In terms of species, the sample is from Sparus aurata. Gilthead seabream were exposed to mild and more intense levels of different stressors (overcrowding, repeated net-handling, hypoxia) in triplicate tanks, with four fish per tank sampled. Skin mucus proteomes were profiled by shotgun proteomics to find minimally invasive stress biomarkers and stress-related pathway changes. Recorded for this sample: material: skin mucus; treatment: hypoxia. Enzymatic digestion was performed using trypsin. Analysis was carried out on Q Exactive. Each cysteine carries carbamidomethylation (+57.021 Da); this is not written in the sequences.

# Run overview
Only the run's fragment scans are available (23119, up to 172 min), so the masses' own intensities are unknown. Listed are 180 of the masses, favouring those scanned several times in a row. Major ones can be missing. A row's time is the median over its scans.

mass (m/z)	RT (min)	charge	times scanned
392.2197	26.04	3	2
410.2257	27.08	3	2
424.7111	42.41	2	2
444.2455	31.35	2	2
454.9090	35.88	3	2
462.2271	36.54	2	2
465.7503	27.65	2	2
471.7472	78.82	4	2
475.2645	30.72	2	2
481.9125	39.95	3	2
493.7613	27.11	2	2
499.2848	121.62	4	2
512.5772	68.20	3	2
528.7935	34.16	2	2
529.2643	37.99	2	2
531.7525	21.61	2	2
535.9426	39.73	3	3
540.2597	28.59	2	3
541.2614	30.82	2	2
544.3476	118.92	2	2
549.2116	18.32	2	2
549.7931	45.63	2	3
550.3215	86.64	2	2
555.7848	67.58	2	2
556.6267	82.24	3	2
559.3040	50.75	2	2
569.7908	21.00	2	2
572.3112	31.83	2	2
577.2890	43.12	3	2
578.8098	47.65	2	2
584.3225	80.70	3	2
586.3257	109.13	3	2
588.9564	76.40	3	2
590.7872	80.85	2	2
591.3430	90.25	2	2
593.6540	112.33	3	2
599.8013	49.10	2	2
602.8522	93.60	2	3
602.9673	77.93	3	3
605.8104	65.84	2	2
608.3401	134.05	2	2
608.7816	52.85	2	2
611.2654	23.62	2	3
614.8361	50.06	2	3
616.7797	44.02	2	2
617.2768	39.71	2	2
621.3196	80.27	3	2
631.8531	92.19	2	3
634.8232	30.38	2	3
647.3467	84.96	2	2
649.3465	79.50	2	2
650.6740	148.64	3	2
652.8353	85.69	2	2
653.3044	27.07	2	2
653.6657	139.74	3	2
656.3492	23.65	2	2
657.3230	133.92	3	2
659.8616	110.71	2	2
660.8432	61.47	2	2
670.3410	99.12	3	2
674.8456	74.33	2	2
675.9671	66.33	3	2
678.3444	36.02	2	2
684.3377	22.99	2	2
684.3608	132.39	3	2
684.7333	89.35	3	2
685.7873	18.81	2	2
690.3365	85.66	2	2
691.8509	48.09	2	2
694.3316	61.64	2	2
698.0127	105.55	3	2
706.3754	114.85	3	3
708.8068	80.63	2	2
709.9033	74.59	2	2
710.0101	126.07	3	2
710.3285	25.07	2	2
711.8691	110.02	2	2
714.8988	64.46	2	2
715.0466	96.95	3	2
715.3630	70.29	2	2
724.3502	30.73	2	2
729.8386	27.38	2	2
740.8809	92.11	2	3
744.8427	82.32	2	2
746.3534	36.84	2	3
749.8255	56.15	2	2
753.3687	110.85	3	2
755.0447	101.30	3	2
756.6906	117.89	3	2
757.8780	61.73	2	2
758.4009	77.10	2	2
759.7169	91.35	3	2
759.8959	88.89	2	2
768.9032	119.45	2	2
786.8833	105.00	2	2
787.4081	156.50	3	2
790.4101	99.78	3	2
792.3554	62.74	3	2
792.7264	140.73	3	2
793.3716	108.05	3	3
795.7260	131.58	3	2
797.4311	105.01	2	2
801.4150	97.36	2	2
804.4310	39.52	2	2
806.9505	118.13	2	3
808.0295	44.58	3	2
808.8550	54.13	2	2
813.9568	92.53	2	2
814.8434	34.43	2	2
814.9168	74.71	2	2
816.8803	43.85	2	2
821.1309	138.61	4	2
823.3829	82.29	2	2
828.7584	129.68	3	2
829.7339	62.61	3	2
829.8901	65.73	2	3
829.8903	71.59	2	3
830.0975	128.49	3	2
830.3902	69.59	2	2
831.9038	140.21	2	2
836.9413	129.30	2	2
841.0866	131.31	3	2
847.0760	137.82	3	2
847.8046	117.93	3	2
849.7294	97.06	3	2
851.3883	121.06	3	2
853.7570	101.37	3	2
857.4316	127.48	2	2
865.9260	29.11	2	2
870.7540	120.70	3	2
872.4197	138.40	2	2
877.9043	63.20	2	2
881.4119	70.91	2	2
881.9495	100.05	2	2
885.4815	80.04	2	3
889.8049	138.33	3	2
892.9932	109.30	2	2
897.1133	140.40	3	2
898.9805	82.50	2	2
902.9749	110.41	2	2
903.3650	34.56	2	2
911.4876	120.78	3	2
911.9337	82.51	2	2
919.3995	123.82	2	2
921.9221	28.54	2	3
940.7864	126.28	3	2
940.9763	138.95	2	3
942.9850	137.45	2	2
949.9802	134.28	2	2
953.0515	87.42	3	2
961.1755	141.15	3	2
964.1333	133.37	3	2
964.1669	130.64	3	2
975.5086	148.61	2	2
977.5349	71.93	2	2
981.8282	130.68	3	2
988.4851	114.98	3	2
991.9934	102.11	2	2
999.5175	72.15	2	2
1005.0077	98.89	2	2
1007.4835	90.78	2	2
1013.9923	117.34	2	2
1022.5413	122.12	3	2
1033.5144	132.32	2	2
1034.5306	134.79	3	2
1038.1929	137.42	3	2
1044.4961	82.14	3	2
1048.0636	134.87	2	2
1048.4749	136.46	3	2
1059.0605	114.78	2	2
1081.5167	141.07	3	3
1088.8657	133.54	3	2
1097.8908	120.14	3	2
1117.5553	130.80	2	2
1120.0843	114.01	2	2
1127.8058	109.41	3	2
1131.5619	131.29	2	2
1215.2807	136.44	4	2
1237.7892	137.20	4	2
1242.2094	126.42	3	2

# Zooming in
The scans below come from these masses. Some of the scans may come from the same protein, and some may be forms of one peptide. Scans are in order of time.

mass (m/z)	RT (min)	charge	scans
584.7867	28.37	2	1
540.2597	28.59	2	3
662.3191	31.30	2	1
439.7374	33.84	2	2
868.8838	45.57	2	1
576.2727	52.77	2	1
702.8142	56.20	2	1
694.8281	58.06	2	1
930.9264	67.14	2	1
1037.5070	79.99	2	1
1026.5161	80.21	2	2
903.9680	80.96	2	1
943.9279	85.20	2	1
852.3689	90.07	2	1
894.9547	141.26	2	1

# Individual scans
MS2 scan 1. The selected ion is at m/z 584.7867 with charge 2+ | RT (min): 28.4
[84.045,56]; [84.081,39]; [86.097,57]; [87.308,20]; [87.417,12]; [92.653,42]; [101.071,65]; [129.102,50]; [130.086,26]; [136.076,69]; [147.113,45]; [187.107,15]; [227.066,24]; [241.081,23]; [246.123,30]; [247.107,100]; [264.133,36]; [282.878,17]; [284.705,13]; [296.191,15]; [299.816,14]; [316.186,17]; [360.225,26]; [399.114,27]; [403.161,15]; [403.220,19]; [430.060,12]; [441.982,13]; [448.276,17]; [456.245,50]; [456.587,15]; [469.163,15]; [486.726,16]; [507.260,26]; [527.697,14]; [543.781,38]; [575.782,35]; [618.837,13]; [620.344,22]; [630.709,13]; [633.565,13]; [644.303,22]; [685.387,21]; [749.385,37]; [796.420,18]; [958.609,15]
Matched peaks:
84.045,imm. E-H2O
84.081,imm. K-NH3
86.097,imm. L/I
101.071,a1
129.102,y1-H2O
130.086,y1-NH3
136.076,imm. Y
147.113,y1
264.133,a2
360.225,y3
403.161,b3-NH3
507.260,y4
575.782,p-H2O++
620.344,y5
644.303,b5-H2O
685.387,y6-CH4SO
749.385,y6
ID: QYQELM[+15.9949]NVK
Confidence: confident
Runners-up: none
From: Keratin, type II cytoskeletal 8-like (LOC115583920, A0A671XHD7) (or a close relative)

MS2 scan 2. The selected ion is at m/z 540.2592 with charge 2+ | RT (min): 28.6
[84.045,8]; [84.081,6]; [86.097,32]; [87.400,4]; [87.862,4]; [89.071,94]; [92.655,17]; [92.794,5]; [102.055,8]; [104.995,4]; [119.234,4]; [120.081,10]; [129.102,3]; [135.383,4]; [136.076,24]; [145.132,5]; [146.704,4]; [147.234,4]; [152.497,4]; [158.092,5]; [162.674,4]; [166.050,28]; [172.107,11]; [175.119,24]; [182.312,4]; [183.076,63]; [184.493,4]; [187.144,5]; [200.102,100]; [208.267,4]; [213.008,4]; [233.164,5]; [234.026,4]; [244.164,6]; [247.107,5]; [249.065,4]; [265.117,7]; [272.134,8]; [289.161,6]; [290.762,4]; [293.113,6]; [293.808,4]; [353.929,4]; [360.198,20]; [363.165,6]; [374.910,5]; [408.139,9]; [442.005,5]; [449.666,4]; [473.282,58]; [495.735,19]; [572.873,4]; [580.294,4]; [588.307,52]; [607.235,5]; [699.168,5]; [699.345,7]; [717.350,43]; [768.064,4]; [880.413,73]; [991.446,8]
Matched peaks:
84.045,imm. E-H2O
86.097,imm. L/I
102.055,imm. E
136.076,imm. Y
158.092,y1-NH3
172.107,a2
175.119,y1
183.076,b2-NH3
200.102,b2
265.117,internal YE-CO
272.134,y2-NH3
289.161,y2
293.113,internal YE
360.198,y3
363.165,b3
408.139,internal YED
473.282,y4
495.735,y8-H2O++
588.307,y5
607.235,b5
699.345,y6-H2O
717.350,y6
880.413,y7
991.446,y8-NH3
ID: AQYEDIANR
Confidence: confident
Runners-up: none
From: Keratin, type II cytoskeletal 8-like (LOC115583920, A0A671XHD7) (or a close relative)

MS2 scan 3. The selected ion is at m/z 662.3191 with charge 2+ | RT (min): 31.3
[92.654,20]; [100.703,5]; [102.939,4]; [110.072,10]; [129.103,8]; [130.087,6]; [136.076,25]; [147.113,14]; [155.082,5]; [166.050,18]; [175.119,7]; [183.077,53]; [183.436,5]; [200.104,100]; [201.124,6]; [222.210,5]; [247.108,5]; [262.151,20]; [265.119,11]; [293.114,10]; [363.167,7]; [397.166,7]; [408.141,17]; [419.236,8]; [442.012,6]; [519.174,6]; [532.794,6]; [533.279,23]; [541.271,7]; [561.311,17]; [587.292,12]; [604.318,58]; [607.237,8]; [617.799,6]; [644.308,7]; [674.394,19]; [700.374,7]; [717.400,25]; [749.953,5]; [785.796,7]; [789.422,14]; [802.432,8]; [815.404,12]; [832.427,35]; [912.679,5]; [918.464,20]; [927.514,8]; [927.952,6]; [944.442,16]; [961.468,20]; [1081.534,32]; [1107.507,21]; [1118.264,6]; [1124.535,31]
Compared with scan 2, the neutral mass is about 244.12 Da heavier. Shared peaks include that scan's b2, b3, b5 and y1. Moved by the same mass: scan 2's y2 to 533.279 (y4 here), y3 to 604.318 (y5 here), y4 to 717.400 (y6 here), y5 to 832.427 (y7 here), y6 to 961.468 (y8 here).
Matched peaks:
136.076,imm. Y
175.119,y1
183.077,b2-NH3
200.104,b2
262.151,y2
265.119,internal YE-CO
293.114,internal YE
363.167,b3
408.141,internal YED
419.236,y3
533.279,y4
587.292,y5-NH3
604.318,y5
607.237,b5
617.799,y10-H2O++
700.374,y6-NH3
717.400,y6
815.404,y7-NH3
832.427,y7
944.442,y8-NH3
961.468,y8
1107.507,y9-NH3
1124.535,y9
ID: AQYEDIANR[+0.9840]SR
Confidence: probable
Runners-up: none
From: Keratin, type II cytoskeletal 8-like (LOC115583920, A0A671XHD7) (or a close relative)

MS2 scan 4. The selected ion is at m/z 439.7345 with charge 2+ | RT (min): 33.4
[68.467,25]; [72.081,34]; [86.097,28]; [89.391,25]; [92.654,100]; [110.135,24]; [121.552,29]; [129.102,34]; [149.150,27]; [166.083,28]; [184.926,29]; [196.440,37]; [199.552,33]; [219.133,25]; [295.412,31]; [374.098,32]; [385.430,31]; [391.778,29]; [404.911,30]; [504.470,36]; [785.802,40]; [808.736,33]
Matched peaks:
86.097,imm. L/I
219.133,y2
ID: KTFGEPSL
Confidence: possible
Runners-up: none
From: DENN/MADD domain containing 4A (dennd4a, A0A671V5D9), if the peptide is right

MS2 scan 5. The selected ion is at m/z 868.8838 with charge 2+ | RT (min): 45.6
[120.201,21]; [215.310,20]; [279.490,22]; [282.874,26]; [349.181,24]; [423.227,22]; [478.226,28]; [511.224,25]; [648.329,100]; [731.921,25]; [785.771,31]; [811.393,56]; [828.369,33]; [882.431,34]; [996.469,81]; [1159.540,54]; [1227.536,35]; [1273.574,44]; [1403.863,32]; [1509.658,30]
Matched peaks:
349.181,y3
478.226,y4
648.329,y6
811.393,y7
882.431,y8
996.469,y9
1159.540,y10
1273.574,y11
ID: QTSM[+15.9949]NYNAYGLESSR
Confidence: confident
Runners-up: none
From: Keratin, type II cytoskeletal 8-like (LOC115583920, A0A671XHD7) (or a close relative)

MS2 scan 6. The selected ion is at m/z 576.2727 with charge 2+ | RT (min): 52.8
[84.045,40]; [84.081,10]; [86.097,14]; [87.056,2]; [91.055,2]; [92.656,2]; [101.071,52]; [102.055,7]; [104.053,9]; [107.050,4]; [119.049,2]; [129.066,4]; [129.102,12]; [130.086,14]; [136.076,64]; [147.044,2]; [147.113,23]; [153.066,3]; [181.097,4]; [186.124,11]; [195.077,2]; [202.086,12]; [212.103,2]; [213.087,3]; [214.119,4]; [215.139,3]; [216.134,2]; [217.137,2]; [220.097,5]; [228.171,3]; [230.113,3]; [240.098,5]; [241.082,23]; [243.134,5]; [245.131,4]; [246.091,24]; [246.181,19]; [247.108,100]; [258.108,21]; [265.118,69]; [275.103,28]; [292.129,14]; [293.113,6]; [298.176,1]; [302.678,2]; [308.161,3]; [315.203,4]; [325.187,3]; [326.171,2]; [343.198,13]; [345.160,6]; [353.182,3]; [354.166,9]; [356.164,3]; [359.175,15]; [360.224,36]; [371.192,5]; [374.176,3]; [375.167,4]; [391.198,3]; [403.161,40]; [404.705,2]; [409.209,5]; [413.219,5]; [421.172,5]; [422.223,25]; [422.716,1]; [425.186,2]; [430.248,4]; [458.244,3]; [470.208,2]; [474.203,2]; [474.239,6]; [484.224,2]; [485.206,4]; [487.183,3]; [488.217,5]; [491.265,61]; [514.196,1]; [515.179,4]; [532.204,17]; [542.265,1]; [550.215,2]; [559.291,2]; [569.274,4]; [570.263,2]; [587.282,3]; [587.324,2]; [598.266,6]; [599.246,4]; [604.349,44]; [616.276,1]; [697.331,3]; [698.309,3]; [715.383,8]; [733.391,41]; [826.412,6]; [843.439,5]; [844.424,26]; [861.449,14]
Matched peaks:
84.045,a1
84.081,imm. K-NH3
86.097,imm. L/I
87.056,imm. N
101.071,imm. Q
102.055,imm. E
104.053,imm. M
129.102,y1-H2O
130.086,y1-NH3
136.076,imm. Y
147.113,y1
228.171,y2-H2O
246.181,y2
247.108,a2
275.103,b2
343.198,y3-NH3
353.182,internal QEL-H2O
360.224,y3
371.192,internal QEL
375.167,a3
403.161,b3
421.172,internal YQE
474.239,internal LM[+15.9949]NV
514.196,b4-H2O
515.179,b4-NH3
532.204,b4
ID: [-17.0265]-QYQELM[+15.9949]NVK
Confidence: confident
Runners-up: none
From: Keratin, type II cytoskeletal 8-like (LOC115583920, A0A671XHD7) (or a close relative)

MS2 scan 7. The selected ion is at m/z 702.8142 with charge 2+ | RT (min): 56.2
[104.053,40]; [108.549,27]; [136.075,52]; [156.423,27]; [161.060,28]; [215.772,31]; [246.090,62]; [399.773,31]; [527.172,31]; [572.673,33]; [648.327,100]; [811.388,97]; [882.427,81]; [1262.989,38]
Against scan 5, the neutral mass is about 332.14 Da lighter. The peaks in common include that scan's y6, y7 and y8.
Matched peaks:
104.053,imm. M
136.075,imm. Y
246.090,b2
648.327,y6
811.388,y7
882.427,y8
ID: MNYNAYGLESSR
Confidence: probable
Runners-up: none
From: Keratin, type II cytoskeletal 8-like (LOC115583920, A0A671XHD7) (or a close relative)

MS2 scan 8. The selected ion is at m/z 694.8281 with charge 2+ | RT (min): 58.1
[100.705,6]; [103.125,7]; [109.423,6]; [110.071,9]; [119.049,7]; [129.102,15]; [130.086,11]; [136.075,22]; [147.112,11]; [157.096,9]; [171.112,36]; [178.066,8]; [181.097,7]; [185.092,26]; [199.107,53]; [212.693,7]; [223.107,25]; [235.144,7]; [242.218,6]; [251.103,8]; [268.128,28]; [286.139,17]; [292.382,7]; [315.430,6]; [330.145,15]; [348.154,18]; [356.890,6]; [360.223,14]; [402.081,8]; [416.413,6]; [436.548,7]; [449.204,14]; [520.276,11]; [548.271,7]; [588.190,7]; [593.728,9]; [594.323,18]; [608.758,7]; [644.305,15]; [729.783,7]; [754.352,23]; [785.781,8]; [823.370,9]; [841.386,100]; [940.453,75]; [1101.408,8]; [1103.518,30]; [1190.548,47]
Matched peaks:
129.102,y1-H2O
130.086,y1-NH3
136.075,imm. Y
147.112,y1
157.096,internal GV
171.112,a2
181.097,b2-H2O
185.092,internal PS
199.107,b2
223.107,internal SY-CO
251.103,internal SY
268.128,b3-H2O
286.139,b3
330.145,internal PSY-H2O
348.154,internal PSY
360.223,y4
449.204,b4
520.276,a5
548.271,b5
594.323,y6
644.305,y12++
754.352,y7
823.370,y8-H2O
841.386,y8
940.453,y9
1103.518,y10
1190.548,y11
ID: TPSYVSCSFGGVK
Confidence: confident
Runners-up: none
From: Keratin, type II cytoskeletal 8-like (LOC115583920, A0A671XHD7) (or a close relative)

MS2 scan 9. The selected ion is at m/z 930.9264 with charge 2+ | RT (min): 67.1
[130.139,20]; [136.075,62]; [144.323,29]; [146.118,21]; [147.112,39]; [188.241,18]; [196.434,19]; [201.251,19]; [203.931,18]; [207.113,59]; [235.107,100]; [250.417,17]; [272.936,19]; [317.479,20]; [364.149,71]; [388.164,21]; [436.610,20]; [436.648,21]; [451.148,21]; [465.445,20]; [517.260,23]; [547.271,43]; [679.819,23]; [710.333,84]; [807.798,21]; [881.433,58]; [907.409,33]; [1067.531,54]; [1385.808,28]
Matched peaks: -
ID: not identified

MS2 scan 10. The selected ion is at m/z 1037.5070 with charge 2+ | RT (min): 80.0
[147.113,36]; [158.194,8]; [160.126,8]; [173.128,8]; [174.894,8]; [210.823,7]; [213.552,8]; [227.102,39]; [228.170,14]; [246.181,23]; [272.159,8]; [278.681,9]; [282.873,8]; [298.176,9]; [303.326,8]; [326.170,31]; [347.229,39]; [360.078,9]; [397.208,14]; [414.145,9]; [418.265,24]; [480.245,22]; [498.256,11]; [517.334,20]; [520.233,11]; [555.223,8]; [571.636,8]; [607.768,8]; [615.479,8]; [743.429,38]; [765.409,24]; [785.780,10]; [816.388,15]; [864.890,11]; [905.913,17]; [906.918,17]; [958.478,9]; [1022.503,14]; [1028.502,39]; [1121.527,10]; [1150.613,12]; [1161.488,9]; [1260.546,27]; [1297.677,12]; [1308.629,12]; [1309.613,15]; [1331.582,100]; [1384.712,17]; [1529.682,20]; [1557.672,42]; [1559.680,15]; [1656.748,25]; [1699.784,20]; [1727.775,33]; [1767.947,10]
Matched peaks:
147.113,y1
228.170,y2-H2O
246.181,y2
272.159,internal VAT
347.229,y3
418.265,y4
517.334,y5
765.409,y7
958.478,y21++
1028.502,p-H2O++
1150.613,y12
1297.677,y13
1309.613,b16
1384.712,y14
1529.682,a18
1557.672,b18
1656.748,b19
1699.784,a20
1727.775,b20
ID: ASSSSGGGVSFGSVAAPEVATVK plus a sodium ion in place of a proton (+21.982 Da), site not determined
Confidence: possible
Runners-up: none
From: Keratin, type II cytoskeletal 8-like (LOC115583920, A0A671XHD7) (or a close relative), if the peptide is right

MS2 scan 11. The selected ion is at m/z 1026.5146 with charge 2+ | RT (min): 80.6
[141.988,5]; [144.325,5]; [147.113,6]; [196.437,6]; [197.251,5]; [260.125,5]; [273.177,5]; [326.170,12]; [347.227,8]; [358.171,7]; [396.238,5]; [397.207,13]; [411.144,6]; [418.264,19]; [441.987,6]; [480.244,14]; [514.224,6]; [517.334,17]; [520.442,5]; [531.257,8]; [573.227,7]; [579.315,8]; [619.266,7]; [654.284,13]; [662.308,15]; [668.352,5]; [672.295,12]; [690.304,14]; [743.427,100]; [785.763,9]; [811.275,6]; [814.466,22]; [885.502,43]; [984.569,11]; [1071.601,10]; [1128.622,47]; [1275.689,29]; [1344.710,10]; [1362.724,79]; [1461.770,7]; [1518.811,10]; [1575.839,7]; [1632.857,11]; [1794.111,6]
Matched peaks:
147.113,y1
326.170,internal PEV
347.227,y3
397.207,internal APEV
418.264,y4
517.334,y5
573.227,b8-H2O
662.308,a9
672.295,b9-H2O
690.304,b9
743.427,y7
814.466,y8
885.502,y9
984.569,y10
1071.601,y11
1128.622,y12
1275.689,y13
1344.710,y14-H2O
1362.724,y14
1518.811,y16
1575.839,y17
1632.857,y18
ID: ASSSSGGGVSFGSVAAPEVATVK
Confidence: confident
Runners-up: none
From: Keratin, type II cytoskeletal 8-like (LOC115583920, A0A671XHD7) (or a close relative)

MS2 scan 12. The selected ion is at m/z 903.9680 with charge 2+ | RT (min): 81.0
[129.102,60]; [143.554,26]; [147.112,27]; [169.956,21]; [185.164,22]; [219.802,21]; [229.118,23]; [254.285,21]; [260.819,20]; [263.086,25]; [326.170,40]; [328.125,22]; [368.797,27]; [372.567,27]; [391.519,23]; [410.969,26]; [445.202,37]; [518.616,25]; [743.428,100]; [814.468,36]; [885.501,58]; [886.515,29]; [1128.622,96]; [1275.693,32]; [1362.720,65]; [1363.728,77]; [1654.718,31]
Against scan 11, this peptide measures about 245.09 Da lighter. Recurring here: scan 11's y1, y7, y8, y9, y12, y13 and y14. Shifted by that mass: that scan's b9 to 445.202 (b6 here).
Matched peaks:
129.102,y1-H2O
147.112,y1
229.118,internal EV
326.170,internal PEV
328.125,b5-H2O
445.202,b6
743.428,y7
814.468,y8
885.501,y9
1128.622,y12
1275.693,y13
1362.720,y14
1363.728,y14 isotope
ID: SSGGGVSFGSVAAPEVATVK
Confidence: probable
Runners-up: none
From: Keratin, type II cytoskeletal 8-like (LOC115583920, A0A671XHD7) (or a close relative)

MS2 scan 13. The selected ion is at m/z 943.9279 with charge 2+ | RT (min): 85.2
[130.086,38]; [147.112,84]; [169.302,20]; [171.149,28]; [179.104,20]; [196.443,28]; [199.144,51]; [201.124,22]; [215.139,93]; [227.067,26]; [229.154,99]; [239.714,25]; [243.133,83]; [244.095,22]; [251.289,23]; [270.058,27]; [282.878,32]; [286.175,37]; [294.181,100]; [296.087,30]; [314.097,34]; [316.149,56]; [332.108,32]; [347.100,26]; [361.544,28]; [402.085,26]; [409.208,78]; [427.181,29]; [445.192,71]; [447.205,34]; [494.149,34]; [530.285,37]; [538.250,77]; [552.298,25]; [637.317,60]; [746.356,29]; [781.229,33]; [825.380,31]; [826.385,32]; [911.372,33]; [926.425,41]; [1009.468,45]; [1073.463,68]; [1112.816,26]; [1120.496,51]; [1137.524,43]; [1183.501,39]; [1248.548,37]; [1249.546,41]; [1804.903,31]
Matched peaks:
130.086,y1-NH3
147.112,y1
215.139,a2
243.133,b2
294.181,y2
314.097,internal ESD-H2O
316.149,internal SDL
332.108,internal ESD
409.208,y3
427.181,b4-H2O
445.192,b4
538.250,y4
637.317,y5
825.380,y7
826.385,y7 isotope
926.425,y8
1009.468,y9-CH4SO
1073.463,y9
1137.524,y10-CH4SO
1183.501,y10-H2O
ID: LESDLQQM[+15.9949]TGMVEDFK
Confidence: confident
Runners-up: none
From: Keratin, type II cytoskeletal 8-like (LOC115583920, A0A671XHD7) (or a close relative)

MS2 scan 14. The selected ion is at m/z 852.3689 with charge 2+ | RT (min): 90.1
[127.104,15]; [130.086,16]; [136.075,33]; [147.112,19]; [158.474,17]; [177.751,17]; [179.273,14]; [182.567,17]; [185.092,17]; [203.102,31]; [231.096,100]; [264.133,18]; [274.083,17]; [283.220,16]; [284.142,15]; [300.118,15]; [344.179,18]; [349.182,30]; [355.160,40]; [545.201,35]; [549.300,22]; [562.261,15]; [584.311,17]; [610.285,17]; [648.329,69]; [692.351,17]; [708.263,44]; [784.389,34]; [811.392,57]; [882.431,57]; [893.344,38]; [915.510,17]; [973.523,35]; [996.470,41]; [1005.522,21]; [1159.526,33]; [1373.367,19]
Compared with scan 5, the neutral mass is about 33.03 Da lighter. Shared peaks include scan 5's y3, y6, y7, y8, y9 and y10.
Matched peaks:
136.075,imm. Y
185.092,a2
300.118,b3
349.182,y3
545.201,b5
648.329,y6
708.263,b6
811.392,y7
882.431,y8
893.344,b8
996.470,y9
1159.526,y10
ID: [-17.0265]-QTSMNYNAYGLESSR
Confidence: confident
Runners-up: none
From: Keratin, type II cytoskeletal 8-like (LOC115583920, A0A671XHD7) (or a close relative)

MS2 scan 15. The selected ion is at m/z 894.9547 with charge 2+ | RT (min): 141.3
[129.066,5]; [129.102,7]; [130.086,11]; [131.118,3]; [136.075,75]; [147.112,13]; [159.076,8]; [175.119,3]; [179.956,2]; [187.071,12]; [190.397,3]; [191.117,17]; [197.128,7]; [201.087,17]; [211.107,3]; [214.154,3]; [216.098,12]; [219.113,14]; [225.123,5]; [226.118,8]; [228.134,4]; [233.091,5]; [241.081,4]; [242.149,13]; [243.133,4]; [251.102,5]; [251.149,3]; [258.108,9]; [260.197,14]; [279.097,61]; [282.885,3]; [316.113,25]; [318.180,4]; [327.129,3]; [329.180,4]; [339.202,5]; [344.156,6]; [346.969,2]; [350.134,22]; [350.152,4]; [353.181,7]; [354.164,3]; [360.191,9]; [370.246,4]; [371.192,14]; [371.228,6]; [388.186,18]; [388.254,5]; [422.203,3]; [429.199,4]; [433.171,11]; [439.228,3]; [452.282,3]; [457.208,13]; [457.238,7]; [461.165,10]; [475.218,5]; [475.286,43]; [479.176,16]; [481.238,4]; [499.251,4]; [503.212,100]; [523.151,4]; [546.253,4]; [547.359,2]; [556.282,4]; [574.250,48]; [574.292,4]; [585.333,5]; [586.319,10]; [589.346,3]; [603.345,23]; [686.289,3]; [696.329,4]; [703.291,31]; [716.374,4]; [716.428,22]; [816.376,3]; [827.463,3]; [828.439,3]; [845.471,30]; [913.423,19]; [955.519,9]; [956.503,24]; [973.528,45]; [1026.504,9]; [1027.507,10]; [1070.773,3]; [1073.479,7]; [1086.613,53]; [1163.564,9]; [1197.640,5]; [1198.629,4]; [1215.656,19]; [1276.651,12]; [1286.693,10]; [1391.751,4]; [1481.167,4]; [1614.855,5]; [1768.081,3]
Matched peaks:
129.102,y1-H2O
130.086,y1-NH3
136.075,imm. Y
147.112,y1
159.076,internal DA-CO
187.071,internal DA
197.128,a2
201.087,internal AE
214.154,internal IQ-CO
216.098,internal QS
225.123,b2
242.149,internal IQ
243.133,internal EI
251.102,internal YD-CO
258.108,internal QE
260.197,y2
279.097,internal YD
316.113,internal DAE
329.180,internal LQS
344.156,internal QSQ
350.134,internal YDA
353.181,internal EIQ-H2O
360.191,a3
370.246,y3-H2O
371.192,internal EIQ
371.228,y3-NH3
388.186,b3
388.254,y3
429.199,internal DAEI
457.238,internal LQSQ
475.218,a4
475.286,y4
479.176,internal YDAE
499.251,internal QELQ
503.212,b4
546.253,a5
574.250,b5
585.333,y5-H2O
586.319,y5-NH3
603.345,y5
703.291,b6
716.428,y6
816.376,b7
827.463,y7-H2O
828.439,y7-NH3
845.471,y7
955.519,y8-H2O
956.503,y8-NH3
973.528,y8
1073.479,b9
1086.613,y9
1197.640,y10-H2O
1198.629,y10-NH3
1215.656,y10
1286.693,y11
ID: [-17.0265]-QIYDAEIQELQSQIK
Confidence: confident
Runners-up: none
From: Keratin, type II cytoskeletal 8-like (LOC115583920, A0A671XHD7) (or a close relative)
Probably co-isolated: AFVQMCESNPQILHLPEMSFFR/3 at m/z 894.42, with y1 175.119, b2 219.113, b3 318.180, y4 556.282, y7 913.423, y8 1026.504, y9 1163.564, y10 1276.651

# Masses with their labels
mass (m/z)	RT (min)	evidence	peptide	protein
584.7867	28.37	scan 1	QYQELM[+15.9949]NVK	Keratin, type II cytoskeletal 8-like (A0A671XHD7) (or a close relative)
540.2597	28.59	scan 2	AQYEDIANR	Keratin, type II cytoskeletal 8-like (A0A671XHD7) (or a close relative)
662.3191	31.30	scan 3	AQYEDIANR[+0.9840]SR	Keratin, type II cytoskeletal 8-like (A0A671XHD7) (or a close relative)
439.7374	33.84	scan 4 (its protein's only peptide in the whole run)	KTFGEPSL (uncertain)	dennd4a, if the peptide is right (rests on one peptide)
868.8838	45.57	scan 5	QTSM[+15.9949]NYNAYGLESSR	Keratin, type II cytoskeletal 8-like (A0A671XHD7) (or a close relative)
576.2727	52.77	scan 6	[-17.0265]-QYQELM[+15.9949]NVK	Keratin, type II cytoskeletal 8-like (A0A671XHD7) (or a close relative)
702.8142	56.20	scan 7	MNYNAYGLESSR	Keratin, type II cytoskeletal 8-like (A0A671XHD7) (or a close relative)
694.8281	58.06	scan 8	TPSYVSCSFGGVK	Keratin, type II cytoskeletal 8-like (A0A671XHD7) (or a close relative)
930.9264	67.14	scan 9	not assigned	-
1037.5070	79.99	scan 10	ASSSSGGGVSFGSVAAPEVATVK plus a sodium ion in place of a proton (+21.982 Da), site not determined (only a guess)	Keratin, type II cytoskeletal 8-like (A0A671XHD7) (or a close relative), if the peptide is right
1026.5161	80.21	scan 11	ASSSSGGGVSFGSVAAPEVATVK	Keratin, type II cytoskeletal 8-like (A0A671XHD7) (or a close relative)
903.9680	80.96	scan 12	SSGGGVSFGSVAAPEVATVK	Keratin, type II cytoskeletal 8-like (A0A671XHD7) (or a close relative)
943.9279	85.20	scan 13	LESDLQQM[+15.9949]TGMVEDFK	Keratin, type II cytoskeletal 8-like (A0A671XHD7) (or a close relative)
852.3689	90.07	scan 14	[-17.0265]-QTSMNYNAYGLESSR	Keratin, type II cytoskeletal 8-like (A0A671XHD7) (or a close relative)
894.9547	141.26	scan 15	[-17.0265]-QIYDAEIQELQSQIK	Keratin, type II cytoskeletal 8-like (A0A671XHD7) (or a close relative)

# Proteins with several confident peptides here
- Scans 1, 2, 3, 5, 6, 7, 8, 11, 12, 13, 14 and 15: 10 peptides of Keratin, type II cytoskeletal 8-like (LOC115583920, A0A671XHD7). These scans cover residues 230-245, 295-309, 334-344, 442-450 and 482-532 of its 613 residues. Scan 10 may belong here too.